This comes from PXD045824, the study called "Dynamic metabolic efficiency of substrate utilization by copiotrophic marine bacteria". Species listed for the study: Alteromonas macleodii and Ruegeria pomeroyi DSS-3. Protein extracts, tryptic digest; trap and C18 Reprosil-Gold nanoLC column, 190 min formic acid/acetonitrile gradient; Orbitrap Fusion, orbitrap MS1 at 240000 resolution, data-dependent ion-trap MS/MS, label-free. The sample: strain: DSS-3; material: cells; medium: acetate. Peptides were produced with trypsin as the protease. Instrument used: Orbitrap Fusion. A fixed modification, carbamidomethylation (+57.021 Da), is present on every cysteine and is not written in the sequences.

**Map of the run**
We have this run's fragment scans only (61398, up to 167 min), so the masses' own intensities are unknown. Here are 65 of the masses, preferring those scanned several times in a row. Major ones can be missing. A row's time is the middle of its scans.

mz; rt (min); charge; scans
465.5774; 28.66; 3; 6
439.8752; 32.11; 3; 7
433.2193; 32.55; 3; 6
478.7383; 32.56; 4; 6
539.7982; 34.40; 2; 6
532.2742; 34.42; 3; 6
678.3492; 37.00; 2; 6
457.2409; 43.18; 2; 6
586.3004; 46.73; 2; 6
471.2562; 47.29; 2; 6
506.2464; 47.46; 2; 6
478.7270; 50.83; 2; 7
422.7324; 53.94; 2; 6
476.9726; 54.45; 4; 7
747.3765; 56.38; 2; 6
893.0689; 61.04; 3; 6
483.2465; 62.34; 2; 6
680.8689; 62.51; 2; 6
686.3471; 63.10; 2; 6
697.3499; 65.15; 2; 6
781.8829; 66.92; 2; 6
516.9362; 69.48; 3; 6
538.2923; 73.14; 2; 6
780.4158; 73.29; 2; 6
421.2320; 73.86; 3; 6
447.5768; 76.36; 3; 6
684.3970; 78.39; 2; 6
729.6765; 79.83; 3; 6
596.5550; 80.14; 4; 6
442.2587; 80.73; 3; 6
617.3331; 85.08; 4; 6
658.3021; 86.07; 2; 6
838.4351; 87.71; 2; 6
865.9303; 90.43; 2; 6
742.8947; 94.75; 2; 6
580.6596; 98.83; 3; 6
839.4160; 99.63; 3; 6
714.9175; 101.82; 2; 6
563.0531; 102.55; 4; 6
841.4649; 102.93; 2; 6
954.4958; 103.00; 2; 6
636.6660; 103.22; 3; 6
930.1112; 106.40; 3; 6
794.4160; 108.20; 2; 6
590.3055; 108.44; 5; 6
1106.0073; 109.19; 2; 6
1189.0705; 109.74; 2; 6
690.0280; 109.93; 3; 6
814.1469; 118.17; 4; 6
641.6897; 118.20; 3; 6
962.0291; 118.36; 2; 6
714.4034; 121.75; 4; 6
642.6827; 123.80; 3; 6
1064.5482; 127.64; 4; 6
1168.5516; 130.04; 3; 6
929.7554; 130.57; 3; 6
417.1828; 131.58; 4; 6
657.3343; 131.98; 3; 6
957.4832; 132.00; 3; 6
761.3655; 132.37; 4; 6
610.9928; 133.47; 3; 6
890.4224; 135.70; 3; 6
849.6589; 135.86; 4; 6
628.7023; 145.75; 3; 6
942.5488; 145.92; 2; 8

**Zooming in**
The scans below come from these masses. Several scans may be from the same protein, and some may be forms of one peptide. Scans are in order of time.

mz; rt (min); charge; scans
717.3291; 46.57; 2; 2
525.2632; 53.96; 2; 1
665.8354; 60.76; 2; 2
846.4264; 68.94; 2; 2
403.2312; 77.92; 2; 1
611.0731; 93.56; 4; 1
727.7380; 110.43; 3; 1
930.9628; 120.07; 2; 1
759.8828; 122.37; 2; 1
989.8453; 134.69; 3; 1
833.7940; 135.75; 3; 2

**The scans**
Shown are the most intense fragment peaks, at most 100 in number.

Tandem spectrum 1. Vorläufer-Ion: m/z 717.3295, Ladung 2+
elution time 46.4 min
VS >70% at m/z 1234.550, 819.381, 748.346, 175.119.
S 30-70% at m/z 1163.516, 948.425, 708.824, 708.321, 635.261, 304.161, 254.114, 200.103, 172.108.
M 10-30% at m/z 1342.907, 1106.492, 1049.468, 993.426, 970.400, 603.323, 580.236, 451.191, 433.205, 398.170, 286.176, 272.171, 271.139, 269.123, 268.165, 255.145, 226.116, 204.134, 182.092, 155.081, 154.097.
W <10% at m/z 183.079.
Fragment ions:
y12: 1234.550
y1: 175.119
y6: 748.346
y7: 819.381
prec-H2O(2+) M+1: 708.824
y11: 1163.516
y5: 635.261
prec-H2O(2+): 708.321
y8: 948.425
b2: 200.103
b3-NH3: 254.114
y2: 304.161
a2: 172.108
b2-H2O: 182.092
y3: 433.205
y9: 1049.468
y10: 1106.492
b3: 271.139
b2-NH3: 183.079
Possible peptides:
1. QAAGGTEALSDEER (99%)
Source protein: ABC transporter, permease protein (SPO3815, Q5LLV6)

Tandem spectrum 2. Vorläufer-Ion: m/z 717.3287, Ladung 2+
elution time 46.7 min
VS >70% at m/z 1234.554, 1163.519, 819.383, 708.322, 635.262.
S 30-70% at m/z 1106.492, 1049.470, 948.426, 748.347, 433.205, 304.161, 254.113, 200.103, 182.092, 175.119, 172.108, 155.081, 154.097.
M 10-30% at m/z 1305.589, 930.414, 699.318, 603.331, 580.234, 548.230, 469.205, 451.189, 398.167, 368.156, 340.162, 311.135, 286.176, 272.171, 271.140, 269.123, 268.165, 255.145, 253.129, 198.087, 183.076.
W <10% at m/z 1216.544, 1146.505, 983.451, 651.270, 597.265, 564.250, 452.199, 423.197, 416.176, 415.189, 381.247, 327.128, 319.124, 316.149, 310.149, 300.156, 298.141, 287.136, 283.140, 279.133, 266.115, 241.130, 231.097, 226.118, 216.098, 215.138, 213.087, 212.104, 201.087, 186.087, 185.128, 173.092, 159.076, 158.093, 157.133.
Same precursor as scan 1 and at about the same time. Recurring here: scan 1's y5, y6, y7, y8, y9, y10, y11 and y12.
Fragment ions:
prec-H2O(2+): 708.322
y12: 1234.554
y7: 819.383
y11: 1163.519
y5: 635.262
y6: 748.347
b2: 200.103
y8: 948.426
y3: 433.205
y1: 175.119
a2: 172.108
b2-H2O: 182.092
y2: 304.161
b3-NH3: 254.113
y9: 1049.470
y10: 1106.492
b3: 271.140
b4-NH3: 311.135
b6-NH3: 469.205
b3-H2O: 253.129
y4: 548.230
b5-NH3: 368.156
b2-NH3: 183.076
y8-H2O: 930.414
y13: 1305.589
int GGT-H2O: 198.087
b4-H2O: 310.149
int GGT: 216.098
y1-NH3: 158.093
int LSD-H2O: 298.141
b7-H2O: 597.265
b11-H2O: 983.451
y2-NH3: 287.136
int TE-H2O: 213.087
y12-H2O: 1216.544
y3-NH3: 416.176
y3-H2O: 415.189
int LSD: 316.149
int GT: 159.076
int TE: 231.097
int EA-CO: 173.092
int AL: 185.128
int EA: 201.087
int AGG: 186.087
int AL-CO: 157.133
Possible peptides:
1. QAAGGTEALSDEER (99%)
Source protein: ABC transporter, permease protein (SPO3815, Q5LLV6)

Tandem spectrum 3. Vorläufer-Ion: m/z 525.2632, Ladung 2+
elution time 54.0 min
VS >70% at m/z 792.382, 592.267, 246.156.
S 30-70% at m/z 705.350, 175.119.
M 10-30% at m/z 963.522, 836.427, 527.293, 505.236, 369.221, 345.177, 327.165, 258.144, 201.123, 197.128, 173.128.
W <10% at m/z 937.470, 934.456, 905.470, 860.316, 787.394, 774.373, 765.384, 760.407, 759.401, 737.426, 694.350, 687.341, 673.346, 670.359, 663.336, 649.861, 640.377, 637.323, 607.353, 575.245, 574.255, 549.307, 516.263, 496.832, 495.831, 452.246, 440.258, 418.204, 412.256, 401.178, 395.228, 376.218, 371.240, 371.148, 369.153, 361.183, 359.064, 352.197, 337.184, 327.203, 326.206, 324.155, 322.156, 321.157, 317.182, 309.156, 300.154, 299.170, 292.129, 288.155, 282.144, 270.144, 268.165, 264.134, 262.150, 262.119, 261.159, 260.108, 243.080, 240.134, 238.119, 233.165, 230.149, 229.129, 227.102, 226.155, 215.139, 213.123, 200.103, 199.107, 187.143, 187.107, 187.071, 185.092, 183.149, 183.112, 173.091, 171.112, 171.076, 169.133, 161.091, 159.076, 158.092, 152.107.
Fragment ions:
y6: 592.267
y8: 792.382
y2: 246.156
y7: 705.350
y1: 175.119
b3: 258.144
y5: 505.236
b4-H2O: 327.165
int LS: 201.123
int LS-CO: 173.128
b4: 345.177
b3-H2O: 240.134
y4: 418.204
y8-H2O: 774.373
int LS-H2O: 183.112
y1-NH3: 158.092
a3: 230.149
int SLS-H2O: 270.144
y9: 905.470
prec-H2O(2+): 516.263
y6-H2O: 574.255
int SLS: 288.155
int GL: 171.112
y2-NH3: 229.129
int DA: 187.071
y6-NH3: 575.245
y7-H2O: 687.341
int DA-CO: 159.076
y4-NH3: 401.178
y3: 361.183
a4: 317.182
Possible peptides:
1. SGLSLSSGDAR (99%)
Source protein: DUF1638 domain-containing protein (SPO2162, Q5LRG6)
Likely interfering peptide: MQQPKPEPISAPPR (3+), giving b2 260.108, y3 369.221, y4 440.258, y5 527.293, y6 640.377, y7 737.426, y9 963.522

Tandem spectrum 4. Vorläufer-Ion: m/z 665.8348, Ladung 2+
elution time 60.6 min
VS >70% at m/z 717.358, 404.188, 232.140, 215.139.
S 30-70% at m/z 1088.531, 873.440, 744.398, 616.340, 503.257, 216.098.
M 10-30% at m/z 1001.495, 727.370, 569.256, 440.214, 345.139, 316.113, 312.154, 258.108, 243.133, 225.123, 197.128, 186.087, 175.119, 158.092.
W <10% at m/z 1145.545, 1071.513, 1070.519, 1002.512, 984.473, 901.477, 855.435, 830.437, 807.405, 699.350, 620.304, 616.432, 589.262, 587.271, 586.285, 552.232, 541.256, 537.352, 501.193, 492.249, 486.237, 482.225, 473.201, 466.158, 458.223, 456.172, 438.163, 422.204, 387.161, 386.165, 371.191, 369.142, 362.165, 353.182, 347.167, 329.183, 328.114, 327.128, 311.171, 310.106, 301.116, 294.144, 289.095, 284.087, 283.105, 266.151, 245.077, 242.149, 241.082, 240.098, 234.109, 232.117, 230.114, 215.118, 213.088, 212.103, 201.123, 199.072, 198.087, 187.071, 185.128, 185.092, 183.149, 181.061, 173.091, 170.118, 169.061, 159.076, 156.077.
Fragment ions:
y2: 232.140
a2: 215.139
y4: 404.188
y10: 1088.531
y5: 503.257
y8: 873.440
y6: 616.340
y7: 744.398
int SQ: 216.098
y1-NH3: 158.092
b5-H2O: 569.256
b2: 243.133
b3-H2O: 312.154
y7-NH3: 727.370
int QE: 258.108
b2-H2O: 225.123
int SQE: 345.139
y1: 175.119
b4-H2O: 440.214
y9: 1001.495
int SQ-H2O: 198.087
int ISQ-H2O: 311.171
y9-NH3: 984.473
y3: 347.167
y4-NH3: 387.161
y8-H2O: 855.435
int SQEQ: 473.201
int EQL-H2O: 353.182
int QE-H2O: 240.098
int EQL: 371.191
y10-NH3: 1071.513
int QL: 242.149
int ISQ: 329.183
y10-H2O: 1070.519
y9-H2O(2+): 492.249
b4: 458.223
int IS: 201.123
b5: 587.271
int QE-CO: 230.114
int QEQ: 386.165
int SQE-H2O: 327.128
Possible peptides:
1. EISQEQLVGDGR (99%)
Source protein: ABC transporter, permease protein (SPO3815, Q5LLV6)
Likely interfering peptide: NADEALPPASMSK (2+), giving b2 186.087, b3 301.116, b5 501.193, y6 620.304, y7 717.358, y8 830.437, y9 901.477, y11 1145.545

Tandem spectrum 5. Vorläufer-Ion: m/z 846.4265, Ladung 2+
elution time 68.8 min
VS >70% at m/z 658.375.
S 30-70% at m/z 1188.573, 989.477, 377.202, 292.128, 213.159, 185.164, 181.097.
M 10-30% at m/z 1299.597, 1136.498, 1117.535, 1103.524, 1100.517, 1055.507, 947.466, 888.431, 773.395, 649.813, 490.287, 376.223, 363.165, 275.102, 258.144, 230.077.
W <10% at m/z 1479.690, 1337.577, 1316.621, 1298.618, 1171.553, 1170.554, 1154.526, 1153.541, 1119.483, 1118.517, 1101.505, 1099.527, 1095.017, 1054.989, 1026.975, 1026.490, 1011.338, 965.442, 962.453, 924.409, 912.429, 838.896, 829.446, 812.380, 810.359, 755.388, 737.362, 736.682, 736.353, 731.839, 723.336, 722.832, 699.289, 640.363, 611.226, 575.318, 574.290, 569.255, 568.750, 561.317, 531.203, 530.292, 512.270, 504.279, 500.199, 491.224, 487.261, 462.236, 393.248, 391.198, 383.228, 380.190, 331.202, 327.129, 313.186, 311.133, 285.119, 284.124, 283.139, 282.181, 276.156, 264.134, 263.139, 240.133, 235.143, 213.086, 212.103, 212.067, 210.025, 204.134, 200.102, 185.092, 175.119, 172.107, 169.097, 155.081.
Fragment ions:
y6: 658.375
int YQ: 292.128
y11: 1188.573
b2: 213.159
a2: 185.164
y9: 989.477
y3: 377.202
int YQA: 363.165
y10: 1117.535
y10-NH3: 1100.517
y8: 888.431
y7: 773.395
y12-NH3: 1299.597
y12-H2O(2+): 649.813
y4: 490.287
b3: 376.223
y2-H2O: 258.144
y2: 276.156
y13: 1479.690
y10-H2O: 1099.527
int QA: 200.102
y6-H2O: 640.363
b5: 575.318
y12: 1316.621
int VYQ: 391.198
b4: 504.279
y11-NH3: 1171.553
y11-H2O: 1170.554
int PA: 169.097
int VY: 263.139
y13-NH3(2+): 731.839
y7-H2O: 755.388
int PALTE: 512.270
int VYQA: 462.236
int YQAQ: 491.224
int DP: 213.086
int DP-CO: 185.092
int PALT: 383.228
int PAL: 282.181
y5: 561.317
int DPA: 284.124
b12-NH3: 1298.618
int VY-CO: 235.143
int QA-CO: 172.107
int YQ-CO: 264.134
Possible peptides:
1. LVYQAQTDDPALTEK (99%)
Source protein: DUF1638 domain-containing protein (SPO2162, Q5LRG6)

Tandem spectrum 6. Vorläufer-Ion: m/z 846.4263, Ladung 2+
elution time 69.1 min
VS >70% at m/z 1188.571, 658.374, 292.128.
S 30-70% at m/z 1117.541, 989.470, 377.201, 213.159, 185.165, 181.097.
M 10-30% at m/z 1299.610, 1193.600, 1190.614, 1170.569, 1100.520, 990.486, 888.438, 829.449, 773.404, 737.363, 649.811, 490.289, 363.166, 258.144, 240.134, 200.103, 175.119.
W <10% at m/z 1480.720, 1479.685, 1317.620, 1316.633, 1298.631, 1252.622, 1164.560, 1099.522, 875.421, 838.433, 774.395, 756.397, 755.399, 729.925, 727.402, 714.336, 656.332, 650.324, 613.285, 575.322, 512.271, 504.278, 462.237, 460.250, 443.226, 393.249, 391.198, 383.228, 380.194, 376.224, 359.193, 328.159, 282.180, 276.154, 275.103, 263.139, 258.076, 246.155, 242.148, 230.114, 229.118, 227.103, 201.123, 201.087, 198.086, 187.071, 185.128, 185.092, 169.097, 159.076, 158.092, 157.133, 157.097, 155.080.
Same precursor as scan 5 and at about the same time. The peaks in common include scan 5's y6, y7, y8, y9, y10, y11, y12 and y13.
Fragment ions:
y6: 658.374
int YQ: 292.128
y11: 1188.571
b2: 213.159
a2: 185.165
y9: 989.470
y3: 377.201
y10: 1117.541
y8: 888.438
int YQA: 363.166
y7: 773.404
y10-NH3: 1100.520
y2-H2O: 258.144
int QA: 200.103
y12-NH3: 1299.610
y4: 490.289
y11-H2O: 1170.569
y12-H2O(2+): 649.811
y2: 276.154
y13: 1479.685
int PALTE: 512.271
b5: 575.322
b12-NH3: 1298.631
y12: 1316.633
y10-H2O: 1099.522
int VY: 263.139
int QAQ: 328.159
b3: 376.224
int VYQ: 391.198
int VYQA: 462.237
b4: 504.278
int PAL: 282.180
y3-H2O: 359.193
y7-H2O: 755.399
int PALT: 383.228
int QT: 230.114
int PA: 169.097
int AL: 185.128
int AL-CO: 157.133
Possible peptides:
1. LVYQAQTDDPALTEK (99%)
Source protein: DUF1638 domain-containing protein (SPO2162, Q5LRG6)

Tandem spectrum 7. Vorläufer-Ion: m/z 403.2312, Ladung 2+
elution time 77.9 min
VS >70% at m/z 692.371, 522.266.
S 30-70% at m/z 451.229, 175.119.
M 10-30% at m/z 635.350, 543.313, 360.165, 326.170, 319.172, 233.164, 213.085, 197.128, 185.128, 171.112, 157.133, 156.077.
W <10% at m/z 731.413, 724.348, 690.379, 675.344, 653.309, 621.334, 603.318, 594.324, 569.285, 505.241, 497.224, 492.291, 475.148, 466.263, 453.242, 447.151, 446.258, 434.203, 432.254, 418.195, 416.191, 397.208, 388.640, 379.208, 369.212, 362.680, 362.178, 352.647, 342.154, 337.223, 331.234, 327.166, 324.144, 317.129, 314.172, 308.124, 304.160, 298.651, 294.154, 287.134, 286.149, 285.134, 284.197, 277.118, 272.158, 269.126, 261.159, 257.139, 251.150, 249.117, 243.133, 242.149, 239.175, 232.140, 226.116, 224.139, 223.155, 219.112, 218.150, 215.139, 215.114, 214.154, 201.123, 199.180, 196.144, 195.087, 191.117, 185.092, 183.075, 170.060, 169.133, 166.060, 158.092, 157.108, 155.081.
Fragment ions:
y6: 692.371
y4: 522.266
y1: 175.119
y3: 451.229
y5: 635.350
b2: 171.112
int LA-CO: 157.133
int LA: 185.128
int GLA: 242.149
y3-NH3: 434.203
y2-NH3: 287.134
y1-NH3: 158.092
int AF-CO: 191.117
b3: 284.197
y2: 304.160
int FE: 277.118
y4-NH3: 505.241
int AF: 219.112
y6-NH3: 675.344
b4-H2O: 337.223
y2-H2O: 286.149
y1-H2O: 157.108
Possible peptides:
1. LGLAFER (99%)
Source protein: DUF1638 domain-containing protein (SPO2162, Q5LRG6)
Likely interfering peptide: LFPDIAK (2+), giving y2 218.150, b2 261.159, y3 331.234, y4 446.258, y5 543.313, y6 690.379

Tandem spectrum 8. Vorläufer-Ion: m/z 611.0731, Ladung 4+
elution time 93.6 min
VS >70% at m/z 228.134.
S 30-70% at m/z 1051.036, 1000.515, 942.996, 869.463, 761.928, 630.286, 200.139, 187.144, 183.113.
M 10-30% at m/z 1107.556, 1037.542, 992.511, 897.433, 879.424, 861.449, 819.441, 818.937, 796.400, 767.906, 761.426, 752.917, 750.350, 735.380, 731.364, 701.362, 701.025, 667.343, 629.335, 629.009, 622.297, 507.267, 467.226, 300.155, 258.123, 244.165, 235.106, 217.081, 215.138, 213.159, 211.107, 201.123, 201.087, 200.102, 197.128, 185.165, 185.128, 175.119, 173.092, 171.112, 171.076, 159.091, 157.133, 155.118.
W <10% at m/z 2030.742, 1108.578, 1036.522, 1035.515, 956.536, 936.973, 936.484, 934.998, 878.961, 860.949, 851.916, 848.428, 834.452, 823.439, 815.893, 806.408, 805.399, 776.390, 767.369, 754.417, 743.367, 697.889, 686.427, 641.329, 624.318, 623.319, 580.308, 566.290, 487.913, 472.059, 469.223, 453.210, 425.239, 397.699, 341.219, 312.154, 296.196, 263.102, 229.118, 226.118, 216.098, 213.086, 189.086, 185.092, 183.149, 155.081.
Fragment ions:
b2: 228.134
y15(2+): 869.463
a2: 200.139
y17(2+): 1000.515
y16(2+): 942.996
y18(2+): 1051.036
y13(2+) M+1: 761.928
y13(2+): 761.426
y14(2+) M+1: 819.441
y18(3+) M+1: 701.362
y14(2+): 818.937
b2-NH3: 211.107
y17(3+): 667.343
y18(3+): 701.025
y3-NH3(2+): 173.092
y13-NH3(2+): 752.917
b7: 805.399
b3: 341.219
y15-NH3(2+): 860.949
y7-H2O: 823.439
b4-NH3: 425.239
Possible peptides:
1. INITDFTDQSLRPVPRPENTK (90%)
Source protein: ABC transporter, permease protein (SPO3815, Q5LLV6)
Likely interfering peptide: ISDKHPGAMVLGCDQVLDFQGR (4+), giving y1 175.119, b2 201.123, y4 507.267, y5 622.297, b7 735.380, b8 806.408, b10 1036.522

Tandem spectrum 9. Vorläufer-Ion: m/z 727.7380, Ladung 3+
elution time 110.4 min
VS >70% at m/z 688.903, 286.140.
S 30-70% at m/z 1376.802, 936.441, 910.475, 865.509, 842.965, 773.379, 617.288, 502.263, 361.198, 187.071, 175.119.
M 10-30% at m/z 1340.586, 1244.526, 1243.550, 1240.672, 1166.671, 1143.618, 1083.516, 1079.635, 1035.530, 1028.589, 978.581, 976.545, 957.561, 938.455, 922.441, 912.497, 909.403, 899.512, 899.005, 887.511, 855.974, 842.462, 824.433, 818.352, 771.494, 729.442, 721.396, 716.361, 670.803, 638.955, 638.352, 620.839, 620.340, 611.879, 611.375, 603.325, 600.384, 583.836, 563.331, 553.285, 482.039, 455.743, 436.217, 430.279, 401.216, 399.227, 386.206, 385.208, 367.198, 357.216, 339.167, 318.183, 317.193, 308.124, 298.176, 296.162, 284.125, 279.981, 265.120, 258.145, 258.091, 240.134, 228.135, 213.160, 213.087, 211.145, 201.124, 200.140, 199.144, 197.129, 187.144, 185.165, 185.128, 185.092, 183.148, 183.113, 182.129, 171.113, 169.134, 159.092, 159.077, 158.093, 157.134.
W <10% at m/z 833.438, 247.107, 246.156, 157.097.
Fragment ions:
b3: 286.140
y13(2+): 688.903
b2: 187.071
y1: 175.119
y13: 1376.802
y8: 865.509
y16(2+) M+1: 842.965
b4: 385.208
y16(2+): 842.462
y11: 1166.671
a3: 258.145
y17(2+) M+1: 899.512
y10: 1079.635
a2: 159.077
y9: 978.581
y3: 317.193
y17(2+): 899.005
int PLS: 298.176
y6: 600.384
y11(2+): 583.836
int PLST: 399.227
y1-NH3: 158.093
b4-H2O: 367.198
y4: 430.279
int SGY: 308.124
a4: 357.216
y2: 246.156
Possible peptides:
1. GEVVISGYPLSTLHQAVIAAR (99%)
Source protein: ABC transporter, permease protein (SPO3815, Q5LLV6)

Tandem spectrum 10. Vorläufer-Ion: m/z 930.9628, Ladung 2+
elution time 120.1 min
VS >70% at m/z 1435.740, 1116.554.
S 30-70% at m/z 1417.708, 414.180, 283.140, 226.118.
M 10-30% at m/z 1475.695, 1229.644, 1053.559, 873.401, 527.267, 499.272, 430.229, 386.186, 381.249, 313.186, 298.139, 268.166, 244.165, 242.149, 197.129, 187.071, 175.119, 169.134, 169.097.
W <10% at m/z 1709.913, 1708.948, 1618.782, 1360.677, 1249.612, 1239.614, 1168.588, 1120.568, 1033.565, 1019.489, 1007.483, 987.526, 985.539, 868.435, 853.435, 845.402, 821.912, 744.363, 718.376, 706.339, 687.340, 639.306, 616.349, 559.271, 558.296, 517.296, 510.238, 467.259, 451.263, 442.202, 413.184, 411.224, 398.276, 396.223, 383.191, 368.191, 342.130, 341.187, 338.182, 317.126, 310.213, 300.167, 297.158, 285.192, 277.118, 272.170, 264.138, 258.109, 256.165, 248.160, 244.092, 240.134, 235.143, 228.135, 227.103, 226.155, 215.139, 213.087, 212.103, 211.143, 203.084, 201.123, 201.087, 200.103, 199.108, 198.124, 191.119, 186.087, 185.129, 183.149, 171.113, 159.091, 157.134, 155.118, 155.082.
Fragment ions:
y10: 1116.554
int PQG: 283.140
int PQGM: 414.180
y13: 1417.708
y2: 244.165
int PQGMI: 527.267
y11: 1229.644
int PAE: 298.139
y4: 430.229
y15(2+): 821.912
int IPAE: 411.224
y5: 559.271
y2-H2O: 226.155
y6: 706.339
int QGM: 317.126
y12: 1360.677
a2: 191.119
Possible peptides:
1. FAPQGMIPAELFEGEPK (99%)
Source protein: ABC transporter, permease protein (SPO3815, Q5LLV6)
Likely interfering peptide: GEAEPEEIDMLWDVTK (2+), giving b2 187.071, y2 248.160, b3 258.109, y8 1007.483, y9 1120.568, y10 1249.612, y12 1475.695

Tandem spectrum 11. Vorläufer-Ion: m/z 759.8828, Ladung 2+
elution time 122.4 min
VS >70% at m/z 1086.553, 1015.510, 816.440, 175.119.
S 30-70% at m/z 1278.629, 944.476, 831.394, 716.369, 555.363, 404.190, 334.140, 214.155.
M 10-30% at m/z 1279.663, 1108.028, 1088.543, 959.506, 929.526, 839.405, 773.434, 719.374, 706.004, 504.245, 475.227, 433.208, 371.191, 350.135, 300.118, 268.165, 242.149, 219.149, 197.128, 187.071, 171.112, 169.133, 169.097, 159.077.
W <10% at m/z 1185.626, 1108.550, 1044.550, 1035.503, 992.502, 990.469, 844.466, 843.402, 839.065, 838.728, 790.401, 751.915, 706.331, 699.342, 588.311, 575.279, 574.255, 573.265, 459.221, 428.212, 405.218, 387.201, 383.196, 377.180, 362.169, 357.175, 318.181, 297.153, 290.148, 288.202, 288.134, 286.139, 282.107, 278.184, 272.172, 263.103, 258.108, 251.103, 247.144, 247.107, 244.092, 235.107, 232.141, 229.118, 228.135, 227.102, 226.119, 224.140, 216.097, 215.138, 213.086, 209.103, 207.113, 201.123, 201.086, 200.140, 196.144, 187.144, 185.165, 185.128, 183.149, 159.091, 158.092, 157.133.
Fragment ions:
y11: 1086.553
y10: 1015.510
y1: 175.119
b3: 334.140
y9: 944.476
y8: 831.394
y7: 716.369
y4: 404.190
int QL-CO: 214.155
y5: 475.227
int FV-CO: 219.149
b2: 187.071
b4: 433.208
int QL: 242.149
int AALD: 371.191
int VA: 171.112
a2: 159.077
b5: 504.245
int FV: 247.144
int LD: 229.118
y12: 1185.626
y7-NH3: 699.342
y6: 588.311
b6: 575.279
int LDQ: 357.175
int DFV: 362.169
int DQ: 244.092
int DF: 263.103
int ALDQ: 428.212
int LD-CO: 201.123
int DF-CO: 235.107
y1-NH3: 158.092
int FVA: 318.181
int AL: 185.128
y2: 290.148
int DQ-CO: 216.097
int AL-CO: 157.133
Possible peptides:
1. ADFVAALDQLAGGDR (99%)
Source protein: Rhodanese domain-containing protein (SPO2892, Q5LPF6)

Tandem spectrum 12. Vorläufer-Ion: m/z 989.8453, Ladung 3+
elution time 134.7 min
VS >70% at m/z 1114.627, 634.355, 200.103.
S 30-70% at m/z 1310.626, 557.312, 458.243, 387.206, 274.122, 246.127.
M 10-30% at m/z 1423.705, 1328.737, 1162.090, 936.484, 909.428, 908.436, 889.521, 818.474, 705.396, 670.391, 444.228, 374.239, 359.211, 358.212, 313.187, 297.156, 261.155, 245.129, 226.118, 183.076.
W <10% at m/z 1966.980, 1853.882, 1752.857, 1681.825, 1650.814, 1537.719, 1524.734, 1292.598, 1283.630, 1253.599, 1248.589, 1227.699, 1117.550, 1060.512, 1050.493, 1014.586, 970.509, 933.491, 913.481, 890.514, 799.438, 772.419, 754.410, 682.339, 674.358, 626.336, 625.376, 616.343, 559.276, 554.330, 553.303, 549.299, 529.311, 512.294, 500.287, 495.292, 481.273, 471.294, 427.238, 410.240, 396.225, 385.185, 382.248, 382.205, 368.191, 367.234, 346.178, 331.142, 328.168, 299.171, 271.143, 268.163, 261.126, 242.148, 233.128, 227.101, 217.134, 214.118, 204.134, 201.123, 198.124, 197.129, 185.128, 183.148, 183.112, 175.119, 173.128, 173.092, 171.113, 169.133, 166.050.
Fragment ions:
b10: 1114.627
b2: 200.103
y11: 1310.626
b3: 313.187
y7: 908.436
int PFL: 358.212
b2-NH3: 183.076
b4: 444.228
y20(2+): 1162.090
y12: 1423.705
y10: 1253.599
int PFLL: 471.294
int LMT-H2O: 328.168
y5: 682.339
y11-H2O: 1292.598
y4: 553.303
int QIG: 299.171
b6-H2O: 626.336
int IGP: 268.163
int LMT: 346.178
int QIGP: 396.225
Possible peptides:
1. AQLMTVPFLLTAEQIGPTFPEEYKDK picked at isotope +1 (85%)
Source protein: ABC transporter, permease protein (SPO3815, Q5LLV6)

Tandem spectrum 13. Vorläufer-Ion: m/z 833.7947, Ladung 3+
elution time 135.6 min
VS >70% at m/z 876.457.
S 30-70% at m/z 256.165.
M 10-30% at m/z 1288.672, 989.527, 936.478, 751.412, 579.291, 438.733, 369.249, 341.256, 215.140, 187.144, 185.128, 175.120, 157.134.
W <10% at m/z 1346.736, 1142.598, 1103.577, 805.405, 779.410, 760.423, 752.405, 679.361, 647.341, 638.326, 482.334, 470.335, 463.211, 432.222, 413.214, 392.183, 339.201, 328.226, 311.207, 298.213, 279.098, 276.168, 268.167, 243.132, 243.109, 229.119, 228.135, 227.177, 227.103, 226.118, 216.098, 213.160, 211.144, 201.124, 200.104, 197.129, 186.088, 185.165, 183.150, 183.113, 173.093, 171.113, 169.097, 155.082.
Fragment ions:
y7: 876.457
b3: 256.165
b2: 185.128
b4: 369.249
y7(2+): 438.733
y1: 175.120
a4: 341.256
y4: 579.291
y8: 989.527
a2: 157.134
y12: 1288.672
y9: 1103.577
int GL: 171.113
int LP: 211.144
int IYD: 392.183
int AII: 298.213
b7: 760.423
int PAG: 226.118
y16-NH3(2+): 805.405
int NL: 228.135
int LPAG: 339.201
y6: 779.410
y3: 432.222
int DL: 229.119
int LP-CO: 183.150
b5: 482.334
int AN: 186.088
int GAN: 243.109
int YD: 279.098
int TV: 201.124
int PA: 169.097
int II: 227.177
int TV-H2O: 183.113
Possible peptides:
1. IAAIIYDLPAGLGGANLPTVFQER (99%)
Source protein: ABC transporter, permease protein (SPO3815, Q5LLV6)

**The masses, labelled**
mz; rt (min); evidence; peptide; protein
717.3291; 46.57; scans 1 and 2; QAAGGTEALSDEER; ABC transporter, permease protein (Q5LLV6)
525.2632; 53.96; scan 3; SGLSLSSGDAR; DUF1638 domain-containing protein (Q5LRG6)
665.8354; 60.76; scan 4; EISQEQLVGDGR; ABC transporter, permease protein (Q5LLV6)
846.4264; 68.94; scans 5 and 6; LVYQAQTDDPALTEK; DUF1638 domain-containing protein (Q5LRG6)
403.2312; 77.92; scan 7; LGLAFER; DUF1638 domain-containing protein (Q5LRG6)
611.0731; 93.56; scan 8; INITDFTDQSLRPVPRPENTK; ABC transporter, permease protein (Q5LLV6)
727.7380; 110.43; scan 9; GEVVISGYPLSTLHQAVIAAR; ABC transporter, permease protein (Q5LLV6)
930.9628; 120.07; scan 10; FAPQGMIPAELFEGEPK; ABC transporter, permease protein (Q5LLV6)
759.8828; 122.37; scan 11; ADFVAALDQLAGGDR; Rhodanese domain-containing protein (Q5LPF6)
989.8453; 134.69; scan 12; AQLMTVPFLLTAEQIGPTFPEEYKDK picked at isotope +1; ABC transporter, permease protein (Q5LLV6)
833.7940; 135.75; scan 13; IAAIIYDLPAGLGGANLPTVFQER; ABC transporter, permease protein (Q5LLV6)

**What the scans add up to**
- Scans 1, 2, 4, 8, 9, 10, 12 and 13: 7 peptides of ABC transporter, permease protein (SPO3815, Q5LLV6). These scans cover residues 325-341, 405-425, 581-592, 651-690, 761-784 and 1015-1035 of its 1039 residues.
- Scans 3, 5, 6 and 7: 3 peptides of DUF1638 domain-containing protein (SPO2162, Q5LRG6). These scans cover residues 13-23, 170-184 and 192-198 of its 220 residues.